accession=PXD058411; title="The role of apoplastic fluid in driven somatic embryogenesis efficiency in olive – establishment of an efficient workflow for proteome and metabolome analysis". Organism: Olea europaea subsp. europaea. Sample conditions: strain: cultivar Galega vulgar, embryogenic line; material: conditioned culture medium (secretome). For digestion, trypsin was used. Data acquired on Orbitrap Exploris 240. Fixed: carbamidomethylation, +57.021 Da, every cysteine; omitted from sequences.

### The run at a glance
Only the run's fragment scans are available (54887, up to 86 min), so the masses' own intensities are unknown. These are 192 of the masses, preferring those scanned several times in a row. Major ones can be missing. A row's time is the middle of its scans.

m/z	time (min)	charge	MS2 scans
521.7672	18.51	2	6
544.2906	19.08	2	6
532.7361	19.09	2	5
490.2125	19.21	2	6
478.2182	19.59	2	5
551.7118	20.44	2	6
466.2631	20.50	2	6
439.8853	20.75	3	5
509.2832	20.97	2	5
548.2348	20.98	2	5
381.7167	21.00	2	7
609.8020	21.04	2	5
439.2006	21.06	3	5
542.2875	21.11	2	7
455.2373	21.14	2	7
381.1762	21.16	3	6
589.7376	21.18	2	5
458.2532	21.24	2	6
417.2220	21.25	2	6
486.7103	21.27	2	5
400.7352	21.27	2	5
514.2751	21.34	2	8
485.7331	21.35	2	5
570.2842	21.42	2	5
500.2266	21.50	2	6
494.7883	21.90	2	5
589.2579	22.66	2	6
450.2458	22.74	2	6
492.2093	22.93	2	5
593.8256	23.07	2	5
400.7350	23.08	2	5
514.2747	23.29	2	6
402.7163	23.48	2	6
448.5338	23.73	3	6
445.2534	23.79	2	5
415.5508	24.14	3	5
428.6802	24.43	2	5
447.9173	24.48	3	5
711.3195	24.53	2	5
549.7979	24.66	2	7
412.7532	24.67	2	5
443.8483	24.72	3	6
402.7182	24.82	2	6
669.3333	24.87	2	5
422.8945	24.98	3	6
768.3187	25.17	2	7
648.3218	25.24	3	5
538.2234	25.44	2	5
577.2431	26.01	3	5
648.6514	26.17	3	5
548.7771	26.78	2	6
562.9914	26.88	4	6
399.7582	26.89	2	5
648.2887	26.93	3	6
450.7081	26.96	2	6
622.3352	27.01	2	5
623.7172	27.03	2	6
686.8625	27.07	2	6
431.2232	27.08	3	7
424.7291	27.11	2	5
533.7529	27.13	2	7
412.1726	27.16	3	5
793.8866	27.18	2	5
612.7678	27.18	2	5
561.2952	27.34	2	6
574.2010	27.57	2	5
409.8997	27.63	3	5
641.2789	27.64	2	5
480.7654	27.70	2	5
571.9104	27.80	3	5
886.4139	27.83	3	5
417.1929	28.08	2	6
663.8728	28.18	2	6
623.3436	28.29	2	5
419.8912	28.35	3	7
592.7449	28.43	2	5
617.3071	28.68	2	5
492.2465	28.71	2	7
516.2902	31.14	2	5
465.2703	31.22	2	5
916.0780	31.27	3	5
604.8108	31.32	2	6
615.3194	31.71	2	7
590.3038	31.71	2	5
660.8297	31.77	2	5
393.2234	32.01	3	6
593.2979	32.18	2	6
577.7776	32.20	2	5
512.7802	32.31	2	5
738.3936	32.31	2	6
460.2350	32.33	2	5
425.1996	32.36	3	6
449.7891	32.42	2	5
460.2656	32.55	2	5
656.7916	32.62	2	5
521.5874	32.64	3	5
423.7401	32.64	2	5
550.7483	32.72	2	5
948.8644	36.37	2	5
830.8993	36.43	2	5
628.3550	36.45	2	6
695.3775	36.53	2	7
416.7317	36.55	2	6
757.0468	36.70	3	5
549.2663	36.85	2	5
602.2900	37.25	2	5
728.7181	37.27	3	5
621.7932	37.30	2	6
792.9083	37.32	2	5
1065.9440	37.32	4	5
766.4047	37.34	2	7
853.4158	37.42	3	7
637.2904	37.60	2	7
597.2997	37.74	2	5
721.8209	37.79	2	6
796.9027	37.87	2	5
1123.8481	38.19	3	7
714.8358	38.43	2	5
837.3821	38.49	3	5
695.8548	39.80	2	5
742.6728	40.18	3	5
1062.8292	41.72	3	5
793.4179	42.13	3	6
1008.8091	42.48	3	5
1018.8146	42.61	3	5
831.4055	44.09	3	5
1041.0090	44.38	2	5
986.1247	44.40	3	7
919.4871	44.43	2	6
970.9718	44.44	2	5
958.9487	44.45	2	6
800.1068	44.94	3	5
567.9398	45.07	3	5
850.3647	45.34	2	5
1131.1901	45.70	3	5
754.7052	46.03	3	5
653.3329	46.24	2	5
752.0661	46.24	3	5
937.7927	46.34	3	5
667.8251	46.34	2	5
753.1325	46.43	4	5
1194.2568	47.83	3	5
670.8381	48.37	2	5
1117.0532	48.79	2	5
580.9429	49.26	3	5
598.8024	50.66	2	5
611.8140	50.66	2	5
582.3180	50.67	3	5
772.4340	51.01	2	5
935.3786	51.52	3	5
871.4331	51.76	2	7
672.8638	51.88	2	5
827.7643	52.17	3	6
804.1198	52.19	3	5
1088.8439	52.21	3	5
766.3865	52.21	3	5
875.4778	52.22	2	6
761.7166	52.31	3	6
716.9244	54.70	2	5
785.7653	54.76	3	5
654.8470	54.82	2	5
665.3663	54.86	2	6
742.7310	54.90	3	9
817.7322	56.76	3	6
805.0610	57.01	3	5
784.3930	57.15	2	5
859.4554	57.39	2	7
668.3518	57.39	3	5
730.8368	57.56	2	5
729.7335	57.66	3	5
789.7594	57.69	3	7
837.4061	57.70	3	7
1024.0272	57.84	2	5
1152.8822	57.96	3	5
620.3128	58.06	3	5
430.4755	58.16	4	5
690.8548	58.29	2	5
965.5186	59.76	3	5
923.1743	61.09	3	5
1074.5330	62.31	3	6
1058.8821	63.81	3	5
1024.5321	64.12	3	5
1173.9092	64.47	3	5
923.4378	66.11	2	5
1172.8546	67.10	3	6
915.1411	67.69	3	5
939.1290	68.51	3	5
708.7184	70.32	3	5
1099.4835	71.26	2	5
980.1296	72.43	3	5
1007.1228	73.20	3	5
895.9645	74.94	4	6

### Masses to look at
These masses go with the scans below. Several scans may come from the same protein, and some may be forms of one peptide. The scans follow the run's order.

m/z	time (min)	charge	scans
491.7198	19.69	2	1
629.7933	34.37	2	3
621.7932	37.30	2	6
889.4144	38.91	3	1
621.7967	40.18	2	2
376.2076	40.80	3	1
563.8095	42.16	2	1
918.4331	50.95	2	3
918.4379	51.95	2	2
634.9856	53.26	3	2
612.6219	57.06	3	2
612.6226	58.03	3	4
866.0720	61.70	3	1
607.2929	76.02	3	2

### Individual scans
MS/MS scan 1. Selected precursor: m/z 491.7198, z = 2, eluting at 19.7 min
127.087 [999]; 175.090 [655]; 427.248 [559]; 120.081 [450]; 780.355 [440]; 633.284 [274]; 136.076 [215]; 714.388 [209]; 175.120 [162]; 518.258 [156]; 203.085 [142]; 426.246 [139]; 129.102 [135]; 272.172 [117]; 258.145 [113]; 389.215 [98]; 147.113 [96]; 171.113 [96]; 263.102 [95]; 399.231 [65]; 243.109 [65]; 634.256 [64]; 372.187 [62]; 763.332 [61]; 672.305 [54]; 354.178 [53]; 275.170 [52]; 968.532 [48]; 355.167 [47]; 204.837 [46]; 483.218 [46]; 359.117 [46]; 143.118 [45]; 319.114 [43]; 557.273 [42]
Call: AMFDENQK
Match confidence: 99%
Protein: Glucan endo-1,3-beta-glucosidase, acidic-like (OLEA9_A066957, A0A8S0T8E1)
Marked peaks: 175.090 is a2, 120.081 is Imm-F, 780.355 is y6, 633.284 is y5, 518.258 is y4, 203.085 is b2, 129.102 is y1-H2O, 258.145 is y2-NH3, 389.215 is y3, 147.113 is y1, 263.102 is internal-FD, 243.109 is internal-NQ, 372.187 is y3-NH3, 763.332 is y6-NH3, 275.170 is y2, 359.117 is internal-DEN

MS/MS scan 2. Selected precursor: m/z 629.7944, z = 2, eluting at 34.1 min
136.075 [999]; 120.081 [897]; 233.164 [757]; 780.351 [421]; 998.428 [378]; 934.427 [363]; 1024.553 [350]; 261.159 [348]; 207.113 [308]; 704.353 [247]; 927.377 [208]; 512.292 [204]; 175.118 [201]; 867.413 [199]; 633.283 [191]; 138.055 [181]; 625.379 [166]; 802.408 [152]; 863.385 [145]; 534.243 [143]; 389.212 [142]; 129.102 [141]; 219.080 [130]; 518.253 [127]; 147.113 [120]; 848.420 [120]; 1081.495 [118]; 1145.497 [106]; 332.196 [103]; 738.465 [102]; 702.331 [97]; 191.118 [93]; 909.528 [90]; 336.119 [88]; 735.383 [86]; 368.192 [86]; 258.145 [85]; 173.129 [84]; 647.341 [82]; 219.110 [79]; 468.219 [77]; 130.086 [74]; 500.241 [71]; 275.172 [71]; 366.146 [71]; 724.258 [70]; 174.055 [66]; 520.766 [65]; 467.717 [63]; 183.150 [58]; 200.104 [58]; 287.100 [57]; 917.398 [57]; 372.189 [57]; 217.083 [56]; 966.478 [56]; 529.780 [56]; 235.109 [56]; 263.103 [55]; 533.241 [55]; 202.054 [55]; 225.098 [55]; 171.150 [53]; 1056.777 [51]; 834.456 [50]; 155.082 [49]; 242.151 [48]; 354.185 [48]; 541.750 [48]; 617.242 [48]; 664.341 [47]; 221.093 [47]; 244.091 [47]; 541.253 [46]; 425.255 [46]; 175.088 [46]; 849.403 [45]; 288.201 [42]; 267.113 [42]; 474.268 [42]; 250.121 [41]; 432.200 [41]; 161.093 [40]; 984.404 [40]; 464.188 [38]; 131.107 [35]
Against scan 1, this peptide measures about 276.15 Da heavier. Shared peaks include that scan's y1, y2, y3, y4, y5 and y6.
Call: IFAM(+15.99)FDENQK
Match confidence: 99%
Protein: Glucan endo-1,3-beta-glucosidase, acidic-like (OLEA9_A066957, A0A8S0T8E1)
Marked peaks: 120.081 is Imm-F, 233.164 is a2, 780.351 is y6, 998.428 is y8, 934.427 is y8-CH4SO, 261.159 is b2, 927.377 is y7, 633.283 is y5, 863.385 is y7-CH4SO, 389.212 is y3, 129.102 is y1-H2O, 518.253 is y4, 147.113 is y1, 1081.495 is y9-CH4SO, 1145.497 is y9, 332.196 is b3, 258.145 is y2-NH3, 130.086 is y1-NH3, 500.241 is y4-H2O, 275.172 is y2, 366.146 is internal-FAM(+15.99), 372.189 is y3-NH3, 432.200 is y7-CH4SO++, 984.404 is b8, 464.188 is y7++

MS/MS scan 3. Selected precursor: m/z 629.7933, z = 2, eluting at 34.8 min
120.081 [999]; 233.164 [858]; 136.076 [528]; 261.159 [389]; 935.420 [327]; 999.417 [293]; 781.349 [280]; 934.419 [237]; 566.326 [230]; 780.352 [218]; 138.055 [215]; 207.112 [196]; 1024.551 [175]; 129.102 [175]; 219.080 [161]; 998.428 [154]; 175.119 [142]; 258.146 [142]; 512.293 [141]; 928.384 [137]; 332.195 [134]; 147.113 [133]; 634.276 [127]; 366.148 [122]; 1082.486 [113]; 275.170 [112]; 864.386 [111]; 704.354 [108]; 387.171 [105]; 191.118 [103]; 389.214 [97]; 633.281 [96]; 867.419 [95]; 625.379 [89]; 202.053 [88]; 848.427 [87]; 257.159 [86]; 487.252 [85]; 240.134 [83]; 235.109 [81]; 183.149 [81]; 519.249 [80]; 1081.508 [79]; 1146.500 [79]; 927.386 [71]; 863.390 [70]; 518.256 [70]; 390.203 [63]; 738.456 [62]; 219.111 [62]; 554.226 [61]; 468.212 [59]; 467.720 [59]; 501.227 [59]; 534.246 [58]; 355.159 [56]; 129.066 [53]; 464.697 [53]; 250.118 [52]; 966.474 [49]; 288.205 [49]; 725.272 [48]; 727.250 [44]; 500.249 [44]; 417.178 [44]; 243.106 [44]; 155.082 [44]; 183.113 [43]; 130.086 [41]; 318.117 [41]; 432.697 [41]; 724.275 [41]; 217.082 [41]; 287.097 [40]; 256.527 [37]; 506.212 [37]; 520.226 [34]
Same precursor as scan 2. Shared peaks include scan 2's y1, y2, y3, y4, y5, y6, y7 and y8.
Call: IFAM(+15.99)FDENQK
Match confidence: 99%
Protein: Glucan endo-1,3-beta-glucosidase, acidic-like (OLEA9_A066957, A0A8S0T8E1)
Marked peaks: 120.081 is Imm-F, 233.164 is a2, 261.159 is b2, 934.419 is y8-CH4SO, 780.352 is y6, 129.102 is y1-H2O, 998.428 is y8, 258.146 is y2-NH3, 332.195 is b3, 147.113 is y1, 366.148 is internal-FAM(+15.99), 275.170 is y2, 389.214 is y3, 633.281 is y5, 257.159 is y2-H2O, 927.386 is y7, 863.390 is y7-CH4SO, 518.256 is y4, 501.227 is y4-NH3, 500.249 is y4-H2O, 130.086 is y1-NH3

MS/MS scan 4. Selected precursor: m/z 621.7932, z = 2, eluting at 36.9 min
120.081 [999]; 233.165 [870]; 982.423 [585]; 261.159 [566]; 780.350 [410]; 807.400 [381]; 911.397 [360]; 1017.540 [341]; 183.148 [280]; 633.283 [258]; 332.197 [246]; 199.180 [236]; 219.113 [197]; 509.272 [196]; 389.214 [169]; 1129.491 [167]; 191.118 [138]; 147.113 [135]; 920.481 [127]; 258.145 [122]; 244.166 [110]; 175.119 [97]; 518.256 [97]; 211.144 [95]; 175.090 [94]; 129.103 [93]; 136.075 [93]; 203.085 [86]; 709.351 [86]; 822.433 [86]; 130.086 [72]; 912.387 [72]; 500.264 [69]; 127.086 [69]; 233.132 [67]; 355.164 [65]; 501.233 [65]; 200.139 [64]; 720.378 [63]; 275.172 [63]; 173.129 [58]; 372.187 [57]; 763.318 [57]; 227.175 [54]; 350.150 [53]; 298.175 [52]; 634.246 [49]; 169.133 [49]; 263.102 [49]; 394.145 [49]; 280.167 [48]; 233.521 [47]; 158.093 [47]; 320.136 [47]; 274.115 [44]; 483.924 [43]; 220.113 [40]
Against scan 3, this peptide measures about 16.00 Da lighter. Recurring here: that scan's b2, b3, y1, y2, y3, y4, y5 and y6. Moved by the same mass: that scan's y7 to 911.397, y8 to 982.423.
Call: IFAMFDENQK
Match confidence: 99%
Protein: Glucan endo-1,3-beta-glucosidase, acidic-like (OLEA9_A066957, A0A8S0T8E1)
Marked peaks: 120.081 is Imm-F, 233.165 is a2, 982.423 is y8, 261.159 is b2, 780.350 is y6, 911.397 is y7, 633.283 is y5, 332.197 is b3, 219.113 is internal-FA, 389.214 is y3, 1129.491 is y9, 191.118 is internal-FA-CO, 147.113 is y1, 258.145 is y2-NH3, 518.256 is y4, 175.090 is internal-AM-CO, 129.103 is y1-H2O, 203.085 is internal-AM, 130.086 is y1-NH3, 501.233 is y4-NH3, 275.172 is y2, 372.187 is y3-NH3, 763.318 is y6-NH3, 350.150 is internal-FAM, 263.102 is internal-FD, 394.145 is internal-MFD

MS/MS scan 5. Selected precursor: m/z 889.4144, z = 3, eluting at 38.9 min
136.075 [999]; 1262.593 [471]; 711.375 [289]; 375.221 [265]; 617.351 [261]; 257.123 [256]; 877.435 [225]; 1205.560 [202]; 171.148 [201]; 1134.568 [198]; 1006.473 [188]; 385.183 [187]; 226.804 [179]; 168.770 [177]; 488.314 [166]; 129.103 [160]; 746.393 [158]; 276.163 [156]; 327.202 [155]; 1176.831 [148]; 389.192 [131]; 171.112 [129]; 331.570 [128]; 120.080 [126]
Call: VVQQQQQEEGSYGAQEMEEIVEK
Match confidence: 90%
Protein: 2S albumin (OLEA9_A024758, A0A8S0P8I7)
Marked peaks: 136.075 is Imm-Y, 1262.593 is y11, 711.375 is b6, 375.221 is y3, 617.351 is y5, 257.123 is internal-QQ, 877.435 is y7, 1205.560 is y10, 171.148 is a2, 1006.473 is y8, 385.183 is internal-QQQ, 488.314 is y4, 129.103 is y1-H2O, 746.393 is y6, 327.202 is b3

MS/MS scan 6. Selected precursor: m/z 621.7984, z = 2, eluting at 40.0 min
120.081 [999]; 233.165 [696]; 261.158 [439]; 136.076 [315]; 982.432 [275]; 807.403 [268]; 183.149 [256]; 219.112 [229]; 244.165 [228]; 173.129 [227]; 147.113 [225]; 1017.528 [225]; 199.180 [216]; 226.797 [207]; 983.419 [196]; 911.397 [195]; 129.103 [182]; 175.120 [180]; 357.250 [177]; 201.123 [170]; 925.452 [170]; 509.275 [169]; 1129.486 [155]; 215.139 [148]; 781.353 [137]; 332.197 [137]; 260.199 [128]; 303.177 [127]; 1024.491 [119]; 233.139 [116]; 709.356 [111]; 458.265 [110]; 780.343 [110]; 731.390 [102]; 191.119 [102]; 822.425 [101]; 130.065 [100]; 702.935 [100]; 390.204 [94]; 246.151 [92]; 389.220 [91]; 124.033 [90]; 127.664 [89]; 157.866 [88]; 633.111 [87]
The same precursor as scan 4, but 3 min later. Shared peaks include scan 4's b2, b3, y1, y3, y6, y7, y8 and y9.
Call: IFAMFDENQK
Match confidence: 99%
Protein: Glucan endo-1,3-beta-glucosidase, acidic-like (OLEA9_A066957, A0A8S0T8E1)
Marked peaks: 120.081 is Imm-F, 233.165 is a2, 261.158 is b2, 982.432 is y8, 147.113 is y1, 911.397 is y7, 129.103 is y1-H2O, 1129.486 is y9, 332.197 is b3, 780.343 is y6, 389.220 is y3

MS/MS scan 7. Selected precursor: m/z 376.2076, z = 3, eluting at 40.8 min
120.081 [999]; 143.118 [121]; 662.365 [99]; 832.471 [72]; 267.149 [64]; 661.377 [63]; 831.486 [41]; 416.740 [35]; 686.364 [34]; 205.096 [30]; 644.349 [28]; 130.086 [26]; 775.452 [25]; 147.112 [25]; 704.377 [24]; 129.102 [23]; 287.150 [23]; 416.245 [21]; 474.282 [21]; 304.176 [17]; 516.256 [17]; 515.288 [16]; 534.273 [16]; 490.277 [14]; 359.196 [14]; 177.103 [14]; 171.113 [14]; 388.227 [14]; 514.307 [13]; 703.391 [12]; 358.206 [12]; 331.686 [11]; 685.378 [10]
Call: FFGLFRPDK
Match confidence: 99%
Protein: Glucan endo-1,3-beta-glucosidase, acidic-like (OLEA9_A066957, A0A8S0T8E1)
Marked peaks: 120.081 is Imm-F, 143.118 is internal-GL-CO, 662.365 is y5, 832.471 is y7, 267.149 is a2, 416.740 is y7++, 205.096 is internal-FG, 644.349 is y5-H2O, 130.086 is y1-NH3, 775.452 is y6, 147.112 is y1, 129.102 is y1-H2O, 474.282 is internal-GLFR, 304.176 is internal-FR, 516.256 is internal-FRPD, 515.288 is y4, 490.277 is y8++, 359.196 is y3, 177.103 is internal-FG-CO, 171.113 is internal-GL, 388.227 is y6++, 331.686 is y5++

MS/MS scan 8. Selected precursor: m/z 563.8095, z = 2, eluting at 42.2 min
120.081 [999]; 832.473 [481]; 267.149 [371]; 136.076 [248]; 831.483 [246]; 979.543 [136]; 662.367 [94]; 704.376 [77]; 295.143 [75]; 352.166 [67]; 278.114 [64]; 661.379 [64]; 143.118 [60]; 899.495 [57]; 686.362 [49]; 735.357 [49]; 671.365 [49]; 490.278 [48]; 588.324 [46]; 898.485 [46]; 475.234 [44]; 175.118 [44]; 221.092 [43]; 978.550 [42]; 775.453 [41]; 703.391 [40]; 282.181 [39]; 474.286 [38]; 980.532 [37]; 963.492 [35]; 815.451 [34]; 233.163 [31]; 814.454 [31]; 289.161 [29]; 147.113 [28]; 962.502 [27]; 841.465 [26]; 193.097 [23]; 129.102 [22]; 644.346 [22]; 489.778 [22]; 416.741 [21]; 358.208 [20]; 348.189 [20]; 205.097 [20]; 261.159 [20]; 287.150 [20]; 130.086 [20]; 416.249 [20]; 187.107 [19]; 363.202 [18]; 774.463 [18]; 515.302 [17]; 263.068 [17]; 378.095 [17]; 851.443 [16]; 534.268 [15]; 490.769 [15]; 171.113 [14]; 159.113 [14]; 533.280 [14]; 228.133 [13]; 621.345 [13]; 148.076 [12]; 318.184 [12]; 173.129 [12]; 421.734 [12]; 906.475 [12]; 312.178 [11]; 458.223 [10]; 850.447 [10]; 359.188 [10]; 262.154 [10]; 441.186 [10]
The same neutral mass as scan 7, in a different charge state. The peaks in common include that scan's y1, y3, y5, y6, y7, y7++ and y8++.
Call: FFGLFRPDK
Match confidence: 99%
Protein: Glucan endo-1,3-beta-glucosidase, acidic-like (OLEA9_A066957, A0A8S0T8E1)
Marked peaks: 120.081 is Imm-F, 832.473 is y7, 267.149 is a2, 979.543 is y8, 662.367 is y5, 295.143 is b2, 352.166 is b3, 143.118 is internal-GL-CO, 490.278 is y8++, 775.453 is y6, 474.286 is internal-GLFR, 963.492 is b8-NH3, 815.451 is y7-NH3, 814.454 is y7-H2O, 147.113 is y1, 962.502 is b8-H2O, 129.102 is y1-H2O, 644.346 is y5-H2O, 416.741 is y7++, 205.097 is internal-FG, 261.159 is internal-LF, 130.086 is y1-NH3, 515.302 is y4, 171.113 is internal-GL, 318.184 is internal-FGL, 359.188 is y3

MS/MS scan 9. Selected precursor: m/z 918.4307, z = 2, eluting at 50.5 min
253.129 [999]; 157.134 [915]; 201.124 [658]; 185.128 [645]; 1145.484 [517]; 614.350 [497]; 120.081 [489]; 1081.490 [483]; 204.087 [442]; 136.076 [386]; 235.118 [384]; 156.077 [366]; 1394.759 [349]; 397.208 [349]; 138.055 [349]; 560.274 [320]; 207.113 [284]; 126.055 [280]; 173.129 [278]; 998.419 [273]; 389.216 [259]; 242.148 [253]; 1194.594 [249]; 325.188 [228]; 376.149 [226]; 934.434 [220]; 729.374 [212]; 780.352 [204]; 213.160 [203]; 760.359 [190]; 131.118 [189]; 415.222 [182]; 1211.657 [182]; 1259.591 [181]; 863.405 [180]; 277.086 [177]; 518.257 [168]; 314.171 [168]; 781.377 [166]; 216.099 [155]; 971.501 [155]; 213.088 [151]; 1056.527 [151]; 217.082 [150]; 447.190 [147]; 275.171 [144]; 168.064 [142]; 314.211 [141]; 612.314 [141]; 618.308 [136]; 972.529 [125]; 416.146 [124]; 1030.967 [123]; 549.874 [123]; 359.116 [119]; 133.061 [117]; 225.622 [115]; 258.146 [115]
Relative to scan 2, this peptide measures about 577.27 Da heavier. Recurring here: scan 2's y2, y3, y4, y6, y8 and y9.
Call: AIETYIFAM(+15.99)FDENQK
Match confidence: 99%
Protein: Glucan endo-1,3-beta-glucosidase, acidic-like (OLEA9_A066957, A0A8S0T8E1)
Marked peaks: 157.134 is a2, 185.128 is b2, 1145.484 is y9, 120.081 is Imm-F, 1081.490 is y9-CH4SO, 136.076 is Imm-Y, 397.208 is b4-H2O, 560.274 is b5-H2O, 998.419 is y8, 389.216 is y3, 780.352 is y6, 415.222 is b4, 518.257 is y4, 314.171 is b3, 275.171 is y2, 258.146 is y2-NH3

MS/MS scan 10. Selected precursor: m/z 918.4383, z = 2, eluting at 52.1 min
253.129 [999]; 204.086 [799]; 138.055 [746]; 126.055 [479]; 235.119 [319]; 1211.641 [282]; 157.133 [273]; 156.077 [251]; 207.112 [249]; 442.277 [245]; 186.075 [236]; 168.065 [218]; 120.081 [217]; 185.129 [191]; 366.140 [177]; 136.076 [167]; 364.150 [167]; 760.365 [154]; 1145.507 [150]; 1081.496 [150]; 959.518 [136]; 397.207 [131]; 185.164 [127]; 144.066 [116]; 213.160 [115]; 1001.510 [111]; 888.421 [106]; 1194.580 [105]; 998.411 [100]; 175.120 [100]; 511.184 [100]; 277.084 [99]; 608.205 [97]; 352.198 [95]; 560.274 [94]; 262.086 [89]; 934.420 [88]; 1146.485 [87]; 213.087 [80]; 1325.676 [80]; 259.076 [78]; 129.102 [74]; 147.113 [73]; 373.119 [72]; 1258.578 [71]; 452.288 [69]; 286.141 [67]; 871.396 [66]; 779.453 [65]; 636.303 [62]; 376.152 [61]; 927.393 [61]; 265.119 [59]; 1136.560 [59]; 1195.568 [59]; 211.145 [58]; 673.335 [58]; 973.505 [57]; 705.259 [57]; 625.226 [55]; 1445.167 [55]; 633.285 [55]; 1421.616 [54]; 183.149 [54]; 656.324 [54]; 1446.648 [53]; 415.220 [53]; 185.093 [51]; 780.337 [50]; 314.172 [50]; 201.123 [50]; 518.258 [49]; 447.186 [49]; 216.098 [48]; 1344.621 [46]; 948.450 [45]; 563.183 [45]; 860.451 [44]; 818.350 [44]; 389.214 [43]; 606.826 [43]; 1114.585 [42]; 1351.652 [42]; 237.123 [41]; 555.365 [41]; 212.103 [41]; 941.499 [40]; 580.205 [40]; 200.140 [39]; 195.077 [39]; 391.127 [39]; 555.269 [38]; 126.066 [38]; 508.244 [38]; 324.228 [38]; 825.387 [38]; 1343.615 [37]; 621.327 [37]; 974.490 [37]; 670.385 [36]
The same precursor as scan 9, but 2 min later. Recurring here: that scan's b2, b3, b4, y3, y4, y8 and y9.
Call: AIETYIFAM(+15.99)FDENQK
Match confidence: 90%
Protein: Glucan endo-1,3-beta-glucosidase, acidic-like (OLEA9_A066957, A0A8S0T8E1)
Marked peaks: 157.133 is a2, 120.081 is Imm-F, 185.129 is b2, 136.076 is Imm-Y, 1145.507 is y9, 1081.496 is y9-CH4SO, 397.207 is b4-H2O, 1194.580 is y10-CH4SO, 998.411 is y8, 560.274 is b5-H2O, 129.102 is y1-H2O, 147.113 is y1, 1258.578 is y10, 927.393 is y7, 633.285 is y5, 415.220 is b4, 314.172 is b3, 518.258 is y4, 389.214 is y3

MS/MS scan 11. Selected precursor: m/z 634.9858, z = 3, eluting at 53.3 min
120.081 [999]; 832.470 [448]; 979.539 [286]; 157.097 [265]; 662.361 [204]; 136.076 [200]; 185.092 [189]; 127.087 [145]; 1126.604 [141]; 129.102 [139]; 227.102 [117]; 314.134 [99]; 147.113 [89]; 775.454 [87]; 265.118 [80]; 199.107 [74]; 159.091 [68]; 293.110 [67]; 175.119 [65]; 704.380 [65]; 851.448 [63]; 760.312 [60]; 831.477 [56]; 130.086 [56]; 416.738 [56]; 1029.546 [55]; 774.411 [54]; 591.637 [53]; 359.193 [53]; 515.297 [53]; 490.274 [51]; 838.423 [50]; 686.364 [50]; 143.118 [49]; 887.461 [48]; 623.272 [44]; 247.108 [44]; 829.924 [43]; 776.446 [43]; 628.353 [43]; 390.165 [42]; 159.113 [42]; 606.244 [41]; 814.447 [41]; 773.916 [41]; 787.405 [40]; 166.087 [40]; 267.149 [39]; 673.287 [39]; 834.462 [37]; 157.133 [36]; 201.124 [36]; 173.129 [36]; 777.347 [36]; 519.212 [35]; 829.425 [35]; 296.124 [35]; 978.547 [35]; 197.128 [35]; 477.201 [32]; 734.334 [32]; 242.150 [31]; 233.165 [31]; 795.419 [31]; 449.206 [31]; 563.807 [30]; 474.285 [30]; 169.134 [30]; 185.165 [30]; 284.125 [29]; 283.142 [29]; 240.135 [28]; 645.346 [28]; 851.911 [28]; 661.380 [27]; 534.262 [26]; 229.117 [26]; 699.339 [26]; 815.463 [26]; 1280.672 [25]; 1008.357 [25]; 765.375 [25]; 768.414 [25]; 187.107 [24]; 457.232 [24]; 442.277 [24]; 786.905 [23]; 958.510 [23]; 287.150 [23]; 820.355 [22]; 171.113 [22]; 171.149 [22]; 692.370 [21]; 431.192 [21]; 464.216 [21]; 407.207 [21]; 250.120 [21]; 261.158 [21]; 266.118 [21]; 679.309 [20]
Compared with scan 8, this peptide measures about 776.33 Da heavier. Shared peaks include scan 8's y3, y4, y5, y6, y7, y7++, y8 and y8++.
Call: SPEYEK(+43.01)FFGLFRPDK
Match confidence: 90%
Protein: Glucan endo-1,3-beta-glucosidase, acidic-like (OLEA9_A066957, A0A8S0T8E1)
Marked peaks: 120.081 is Imm-F, 832.470 is y7, 979.539 is y8, 157.097 is a2, 662.361 is y5, 136.076 is Imm-Y, 185.092 is b2, 1126.604 is y9, 129.102 is y1-H2O, 227.102 is internal-PE, 314.134 is b3, 147.113 is y1, 775.454 is y6, 199.107 is internal-PE-CO, 760.312 is b6-NH3, 130.086 is y1-NH3, 416.738 is y7++, 359.193 is y3, 515.297 is y4, 490.274 is y8++, 143.118 is internal-GL-CO, 390.165 is internal-PEY, 606.244 is b5, 814.447 is y7-H2O, 787.405 is y12-NH3++ M+1, 777.347 is b6, 519.212 is internal-PEYE, 296.124 is b3-H2O, 477.201 is b4, 233.165 is internal-LF-CO, 795.419 is y12++, 449.206 is a4, 563.807 is y9++, 474.285 is internal-GLFR, 645.346 is y5-NH3, 1280.672 is y10-NH3, 786.905 is y12-NH3++, 171.113 is internal-GL, 464.216 is internal-YEK(+43.01), 261.158 is internal-LF

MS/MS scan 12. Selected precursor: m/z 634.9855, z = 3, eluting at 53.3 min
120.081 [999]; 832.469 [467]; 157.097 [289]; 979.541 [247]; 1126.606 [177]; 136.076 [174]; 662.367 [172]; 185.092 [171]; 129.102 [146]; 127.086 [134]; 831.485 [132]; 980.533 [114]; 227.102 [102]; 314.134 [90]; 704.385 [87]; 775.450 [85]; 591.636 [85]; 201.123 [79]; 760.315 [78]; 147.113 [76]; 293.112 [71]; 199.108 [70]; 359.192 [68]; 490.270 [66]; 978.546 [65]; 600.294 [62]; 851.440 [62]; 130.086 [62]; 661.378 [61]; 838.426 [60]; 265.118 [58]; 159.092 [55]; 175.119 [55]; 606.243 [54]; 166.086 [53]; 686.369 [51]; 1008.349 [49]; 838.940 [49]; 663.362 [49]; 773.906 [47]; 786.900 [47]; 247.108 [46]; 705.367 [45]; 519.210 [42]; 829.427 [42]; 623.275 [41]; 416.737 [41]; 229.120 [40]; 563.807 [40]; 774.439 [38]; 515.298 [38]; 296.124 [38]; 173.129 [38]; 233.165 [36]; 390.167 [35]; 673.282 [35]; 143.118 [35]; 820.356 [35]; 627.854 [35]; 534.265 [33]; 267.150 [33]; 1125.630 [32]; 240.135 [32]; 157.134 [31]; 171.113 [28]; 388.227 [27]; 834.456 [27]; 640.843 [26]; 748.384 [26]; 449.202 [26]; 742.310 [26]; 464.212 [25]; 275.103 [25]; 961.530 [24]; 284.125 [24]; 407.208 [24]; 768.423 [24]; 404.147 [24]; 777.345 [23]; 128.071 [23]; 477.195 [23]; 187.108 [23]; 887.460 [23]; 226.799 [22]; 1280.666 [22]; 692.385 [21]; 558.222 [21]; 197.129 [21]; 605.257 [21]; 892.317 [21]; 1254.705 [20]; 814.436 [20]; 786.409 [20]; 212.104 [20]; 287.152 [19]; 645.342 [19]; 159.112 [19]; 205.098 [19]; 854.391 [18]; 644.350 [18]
The same precursor as scan 11 and at about the same time. Recurring here: scan 11's y5, y6, y7, y7++, y8, y8++, y9 and y9++.
Call: SPEYEK(+43.01)FFGLFRPDK
Match confidence: 80%
Protein: Glucan endo-1,3-beta-glucosidase, acidic-like (OLEA9_A066957, A0A8S0T8E1), if the peptide is right
Marked peaks: 120.081 is Imm-F, 832.469 is y7, 157.097 is a2, 979.541 is y8, 1126.606 is y9, 136.076 is Imm-Y, 662.367 is y5, 185.092 is b2, 129.102 is y1-H2O, 227.102 is internal-PE, 314.134 is b3, 775.450 is y6, 760.315 is b6-NH3, 147.113 is y1, 293.112 is internal-EY, 199.108 is internal-PE-CO, 359.192 is y3, 490.270 is y8++, 130.086 is y1-NH3, 265.118 is internal-EY-CO, 606.243 is b5, 786.900 is y12-NH3++, 705.367 is y11-NH3++, 519.210 is internal-PEYE, 416.737 is y7++, 563.807 is y9++, 515.298 is y4, 296.124 is b3-H2O, 390.167 is internal-PEY, 143.118 is internal-GL-CO, 171.113 is internal-GL, 388.227 is y6++, 640.843 is y10-NH3++, 449.202 is a4, 464.212 is internal-YEK(+43.01), 275.103 is internal-EY-H2O, 961.530 is y8-H2O, 777.345 is b6, 477.195 is b4, 1280.666 is y10-NH3, 786.409 is y12-H2O++, 645.342 is y5-NH3, 205.098 is internal-FG, 644.350 is y5-H2O

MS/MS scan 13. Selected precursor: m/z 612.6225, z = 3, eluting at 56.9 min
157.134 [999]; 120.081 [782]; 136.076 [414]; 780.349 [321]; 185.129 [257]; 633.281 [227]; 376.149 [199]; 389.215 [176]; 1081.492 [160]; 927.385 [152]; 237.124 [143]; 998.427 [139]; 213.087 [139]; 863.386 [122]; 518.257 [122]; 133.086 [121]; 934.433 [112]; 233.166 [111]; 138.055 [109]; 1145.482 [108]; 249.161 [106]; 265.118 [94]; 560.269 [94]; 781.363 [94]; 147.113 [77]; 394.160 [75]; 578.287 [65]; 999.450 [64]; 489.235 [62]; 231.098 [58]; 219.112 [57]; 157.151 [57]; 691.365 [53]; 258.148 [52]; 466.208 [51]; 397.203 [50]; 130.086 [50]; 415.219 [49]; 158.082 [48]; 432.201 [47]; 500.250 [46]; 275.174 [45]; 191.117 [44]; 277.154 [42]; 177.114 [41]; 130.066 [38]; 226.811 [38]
The same neutral mass as scan 9, in a different charge state, but 6 min later. Recurring here: that scan's b2, b4, y2, y3, y4, y6, y8 and y9.
Call: AIETYIFAM(+15.99)FDENQK
Match confidence: 99%
Protein: Glucan endo-1,3-beta-glucosidase, acidic-like (OLEA9_A066957, A0A8S0T8E1)
Marked peaks: 157.134 is a2, 120.081 is Imm-F, 136.076 is Imm-Y, 780.349 is y6, 185.129 is b2, 633.281 is y5, 376.149 is internal-ETY-H2O, 389.215 is y3, 1081.492 is y9-CH4SO, 927.385 is y7, 237.124 is internal-TY-CO, 998.427 is y8, 213.087 is internal-ET-H2O, 863.386 is y7-CH4SO, 518.257 is y4, 1145.482 is y9, 249.161 is internal-YI-CO, 265.118 is internal-TY, 560.269 is b5-H2O, 147.113 is y1, 394.160 is internal-ETY, 578.287 is b5, 231.098 is internal-ET, 219.112 is internal-FA, 691.365 is b6, 258.148 is y2-NH3, 397.203 is b4-H2O, 130.086 is y1-NH3, 415.219 is b4, 500.250 is y4-H2O, 275.174 is y2, 191.117 is internal-FA-CO, 277.154 is internal-YI

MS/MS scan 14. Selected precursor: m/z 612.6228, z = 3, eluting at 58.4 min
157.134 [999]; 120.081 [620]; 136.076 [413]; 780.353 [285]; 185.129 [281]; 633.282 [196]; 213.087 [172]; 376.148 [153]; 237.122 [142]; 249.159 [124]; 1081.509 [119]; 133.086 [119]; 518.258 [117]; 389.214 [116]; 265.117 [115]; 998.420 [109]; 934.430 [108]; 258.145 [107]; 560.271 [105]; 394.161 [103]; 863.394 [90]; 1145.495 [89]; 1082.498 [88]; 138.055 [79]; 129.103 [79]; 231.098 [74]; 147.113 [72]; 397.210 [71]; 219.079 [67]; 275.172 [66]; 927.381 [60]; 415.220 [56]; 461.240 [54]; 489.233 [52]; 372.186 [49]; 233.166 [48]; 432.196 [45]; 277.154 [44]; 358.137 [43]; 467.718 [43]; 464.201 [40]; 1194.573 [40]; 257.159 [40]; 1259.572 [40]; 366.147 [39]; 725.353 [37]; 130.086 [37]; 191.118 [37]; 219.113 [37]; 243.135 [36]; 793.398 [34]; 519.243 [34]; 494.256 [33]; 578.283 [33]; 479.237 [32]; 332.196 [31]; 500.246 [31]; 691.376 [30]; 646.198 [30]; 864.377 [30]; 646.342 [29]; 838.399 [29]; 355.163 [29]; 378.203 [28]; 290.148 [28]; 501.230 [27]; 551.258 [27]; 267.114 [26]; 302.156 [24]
The same neutral mass as scan 9, in a different charge state, but 8 min later. Shared peaks include that scan's b2, b4, y2, y3, y4, y6, y8 and y9.
Call: AIETYIFAM(+15.99)FDENQK
Match confidence: 99%
Protein: Glucan endo-1,3-beta-glucosidase, acidic-like (OLEA9_A066957, A0A8S0T8E1)
Marked peaks: 157.134 is a2, 120.081 is Imm-F, 136.076 is Imm-Y, 780.353 is y6, 185.129 is b2, 633.282 is y5, 213.087 is internal-ET-H2O, 376.148 is internal-ETY-H2O, 237.122 is internal-TY-CO, 249.159 is internal-YI-CO, 518.258 is y4, 389.214 is y3, 265.117 is internal-TY, 998.420 is y8, 934.430 is y8-CH4SO, 258.145 is y2-NH3, 560.271 is b5-H2O, 394.161 is internal-ETY, 863.394 is y7-CH4SO, 1145.495 is y9, 129.103 is y1-H2O, 231.098 is internal-ET, 147.113 is y1, 397.210 is b4-H2O, 219.079 is internal-AM(+15.99), 275.172 is y2, 927.381 is y7, 415.220 is b4, 372.186 is y3-NH3, 432.196 is y7-CH4SO++, 277.154 is internal-YI, 464.201 is y7++, 1194.573 is y10-CH4SO, 257.159 is y2-H2O, 366.147 is internal-FAM(+15.99), 130.086 is y1-NH3, 191.118 is internal-FA-CO, 219.113 is internal-FA, 243.135 is internal-IE, 578.283 is b5, 332.196 is internal-IFA, 500.246 is y4-H2O, 378.203 is internal-TYI, 501.230 is y4-NH3

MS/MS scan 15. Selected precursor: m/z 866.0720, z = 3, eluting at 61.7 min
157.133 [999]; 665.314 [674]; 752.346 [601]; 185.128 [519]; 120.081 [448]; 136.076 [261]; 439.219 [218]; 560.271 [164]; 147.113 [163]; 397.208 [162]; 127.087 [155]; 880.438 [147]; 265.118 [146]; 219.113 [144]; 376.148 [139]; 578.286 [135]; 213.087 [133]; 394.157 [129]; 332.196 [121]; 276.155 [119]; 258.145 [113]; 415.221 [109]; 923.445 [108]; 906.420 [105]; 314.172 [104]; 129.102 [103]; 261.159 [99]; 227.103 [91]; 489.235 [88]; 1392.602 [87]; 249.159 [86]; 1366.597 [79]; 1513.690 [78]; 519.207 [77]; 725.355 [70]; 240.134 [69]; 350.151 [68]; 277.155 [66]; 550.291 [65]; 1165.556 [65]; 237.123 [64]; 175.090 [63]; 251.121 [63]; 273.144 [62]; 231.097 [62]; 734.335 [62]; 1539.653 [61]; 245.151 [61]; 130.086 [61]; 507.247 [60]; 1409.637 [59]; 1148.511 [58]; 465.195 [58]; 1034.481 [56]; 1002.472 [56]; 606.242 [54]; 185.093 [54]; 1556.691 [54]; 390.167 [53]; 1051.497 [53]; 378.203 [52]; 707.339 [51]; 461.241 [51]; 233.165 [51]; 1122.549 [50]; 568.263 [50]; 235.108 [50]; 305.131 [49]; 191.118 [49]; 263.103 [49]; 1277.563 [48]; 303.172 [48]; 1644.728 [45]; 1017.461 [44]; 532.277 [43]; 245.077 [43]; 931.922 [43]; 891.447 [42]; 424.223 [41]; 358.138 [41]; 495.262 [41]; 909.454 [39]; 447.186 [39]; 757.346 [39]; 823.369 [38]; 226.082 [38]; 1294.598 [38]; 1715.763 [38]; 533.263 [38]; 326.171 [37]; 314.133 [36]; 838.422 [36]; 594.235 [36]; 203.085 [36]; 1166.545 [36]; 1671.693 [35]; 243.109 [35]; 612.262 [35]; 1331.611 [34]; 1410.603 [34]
Against scan 10, the neutral mass is about 760.33 Da heavier. Recurring here: that scan's b2, b3, b4 and y1.
Call: AIETYIFAMFDENQK(+43.01)SPEYEK
Match confidence: 90%
Protein: Glucan endo-1,3-beta-glucosidase, acidic-like (OLEA9_A066957, A0A8S0T8E1)
Marked peaks: 157.133 is a2, 665.314 is y5, 752.346 is y6, 185.128 is b2, 120.081 is Imm-F, 136.076 is Imm-Y, 439.219 is y3, 560.271 is b5-H2O, 147.113 is y1, 397.208 is b4-H2O, 265.118 is internal-TY, 219.113 is internal-FA, 578.286 is b5, 213.087 is internal-ET-H2O, 332.196 is internal-IFA, 276.155 is y2, 258.145 is y2-H2O, 415.221 is b4, 923.445 is y7, 906.420 is y7-NH3, 314.172 is b3, 129.102 is y1-H2O, 261.159 is internal-IF, 227.103 is internal-PE, 1392.602 is y11-NH3, 249.159 is internal-YI-CO, 519.207 is internal-PEYE, 350.151 is internal-FAM, 277.155 is internal-YI, 550.291 is a5, 1165.556 is y9, 237.123 is internal-TY-CO, 175.090 is internal-AM-CO, 231.097 is internal-ET, 734.335 is y6-H2O, 1539.653 is y12-NH3, 130.086 is y1-NH3, 507.247 is internal-IETY, 1409.637 is y11, 1148.511 is y9-NH3, 1034.481 is y8-NH3, 185.093 is internal-SP, 1556.691 is y12, 390.167 is internal-PEY, 1051.497 is y8, 378.203 is internal-TYI, 233.165 is internal-IF-CO, 568.263 is y4, 235.108 is internal-FD-CO, 191.118 is internal-FA-CO, 263.103 is internal-FD, 1277.563 is y10-NH3, 245.077 is internal-DE, 891.447 is b8-H2O, 424.223 is internal-YIF, 495.262 is internal-YIFA, 909.454 is b8, 1294.598 is y10, 314.133 is internal-SPE, 838.422 is b7, 203.085 is internal-AM, 243.109 is internal-NQ

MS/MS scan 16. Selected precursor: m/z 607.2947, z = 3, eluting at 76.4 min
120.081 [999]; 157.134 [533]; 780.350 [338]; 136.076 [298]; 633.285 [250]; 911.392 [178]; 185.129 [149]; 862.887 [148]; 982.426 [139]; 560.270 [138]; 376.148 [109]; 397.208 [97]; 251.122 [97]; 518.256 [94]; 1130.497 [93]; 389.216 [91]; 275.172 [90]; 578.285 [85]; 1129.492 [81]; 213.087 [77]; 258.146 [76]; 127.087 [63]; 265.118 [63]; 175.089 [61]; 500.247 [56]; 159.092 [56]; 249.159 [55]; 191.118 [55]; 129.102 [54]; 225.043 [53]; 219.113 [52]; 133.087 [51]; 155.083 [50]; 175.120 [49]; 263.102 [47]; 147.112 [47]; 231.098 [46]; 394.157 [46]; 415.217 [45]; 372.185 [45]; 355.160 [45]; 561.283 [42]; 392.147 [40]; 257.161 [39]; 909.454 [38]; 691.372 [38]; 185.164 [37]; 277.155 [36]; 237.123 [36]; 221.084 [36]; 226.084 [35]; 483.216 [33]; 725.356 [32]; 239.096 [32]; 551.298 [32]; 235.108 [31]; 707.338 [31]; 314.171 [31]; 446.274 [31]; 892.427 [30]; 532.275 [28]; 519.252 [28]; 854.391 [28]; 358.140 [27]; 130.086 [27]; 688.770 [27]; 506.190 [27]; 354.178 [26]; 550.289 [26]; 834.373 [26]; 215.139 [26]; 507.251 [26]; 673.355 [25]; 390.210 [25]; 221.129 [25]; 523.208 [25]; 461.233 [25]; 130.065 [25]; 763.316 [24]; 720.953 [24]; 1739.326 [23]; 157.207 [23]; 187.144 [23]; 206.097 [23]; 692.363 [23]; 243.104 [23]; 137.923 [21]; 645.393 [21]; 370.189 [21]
Compared with scan 13, the neutral mass is about 15.98 Da lighter. The peaks in common include scan 13's b5, b6, y1, y2, y3, y4, y5 and y6. Shifted by that mass: scan 13's y7 to 911.392, y8 to 982.426, y9 to 1129.492.
Call: AIETYIFAMFDENQK
Match confidence: 99%
Protein: Glucan endo-1,3-beta-glucosidase, acidic-like (OLEA9_A066957, A0A8S0T8E1)
Marked peaks: 120.081 is Imm-F, 157.134 is a2, 780.350 is y6, 136.076 is Imm-Y, 633.285 is y5, 911.392 is y7, 185.129 is b2, 982.426 is y8, 560.270 is b5-H2O, 397.208 is b4-H2O, 251.122 is y4-NH3++, 518.256 is y4, 1130.497 is y9 M+1, 389.216 is y3, 275.172 is y2, 578.285 is b5, 1129.492 is y9, 213.087 is internal-ET-H2O, 258.146 is y2-NH3, 265.118 is internal-TY, 500.247 is y4-H2O, 249.159 is internal-YI-CO, 191.118 is internal-FA-CO, 129.102 is y1-H2O, 219.113 is internal-FA, 263.102 is internal-FD, 147.112 is y1, 231.098 is internal-ET, 415.217 is b4, 372.185 is y3-NH3, 392.147 is internal-FDE, 257.161 is y2-H2O, 909.454 is b8, 691.372 is b6, 277.155 is internal-YI, 237.123 is internal-TY-CO, 235.108 is internal-FD-CO, 314.171 is b3, 130.086 is y1-NH3, 506.190 is internal-FDEN, 550.289 is a5, 673.355 is b6-H2O, 763.316 is y6-NH3

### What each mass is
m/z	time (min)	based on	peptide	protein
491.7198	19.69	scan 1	AMFDENQK	Glucan endo-1,3-beta-glucosidase, acidic-like (A0A8S0T8E1)
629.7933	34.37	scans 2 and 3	IFAM(+15.99)FDENQK	Glucan endo-1,3-beta-glucosidase, acidic-like (A0A8S0T8E1)
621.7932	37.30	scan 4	IFAMFDENQK	Glucan endo-1,3-beta-glucosidase, acidic-like (A0A8S0T8E1)
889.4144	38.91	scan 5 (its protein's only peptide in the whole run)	VVQQQQQEEGSYGAQEMEEIVEK	2S albumin (A0A8S0P8I7) (rests on one peptide)
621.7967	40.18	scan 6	IFAMFDENQK	Glucan endo-1,3-beta-glucosidase, acidic-like (A0A8S0T8E1)
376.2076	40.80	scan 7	FFGLFRPDK	Glucan endo-1,3-beta-glucosidase, acidic-like (A0A8S0T8E1)
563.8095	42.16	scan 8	FFGLFRPDK	Glucan endo-1,3-beta-glucosidase, acidic-like (A0A8S0T8E1)
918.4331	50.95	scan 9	AIETYIFAM(+15.99)FDENQK	Glucan endo-1,3-beta-glucosidase, acidic-like (A0A8S0T8E1)
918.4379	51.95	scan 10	AIETYIFAM(+15.99)FDENQK	Glucan endo-1,3-beta-glucosidase, acidic-like (A0A8S0T8E1)
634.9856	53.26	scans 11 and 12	SPEYEK(+43.01)FFGLFRPDK	Glucan endo-1,3-beta-glucosidase, acidic-like (A0A8S0T8E1)
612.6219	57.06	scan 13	AIETYIFAM(+15.99)FDENQK	Glucan endo-1,3-beta-glucosidase, acidic-like (A0A8S0T8E1)
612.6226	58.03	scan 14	AIETYIFAM(+15.99)FDENQK	Glucan endo-1,3-beta-glucosidase, acidic-like (A0A8S0T8E1)
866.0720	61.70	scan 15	AIETYIFAMFDENQK(+43.01)SPEYEK	Glucan endo-1,3-beta-glucosidase, acidic-like (A0A8S0T8E1)
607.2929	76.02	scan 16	AIETYIFAMFDENQK	Glucan endo-1,3-beta-glucosidase, acidic-like (A0A8S0T8E1)

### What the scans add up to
- Scans 1, 2, 3, 4, 6, 7, 8, 9, 10, 11, 13, 14, 15 and 16: 6 peptides of Glucan endo-1,3-beta-glucosidase, acidic-like (OLEA9_A066957, A0A8S0T8E1). These scans cover residues 305-334 of its 343 residues. Scan 12 may belong here too.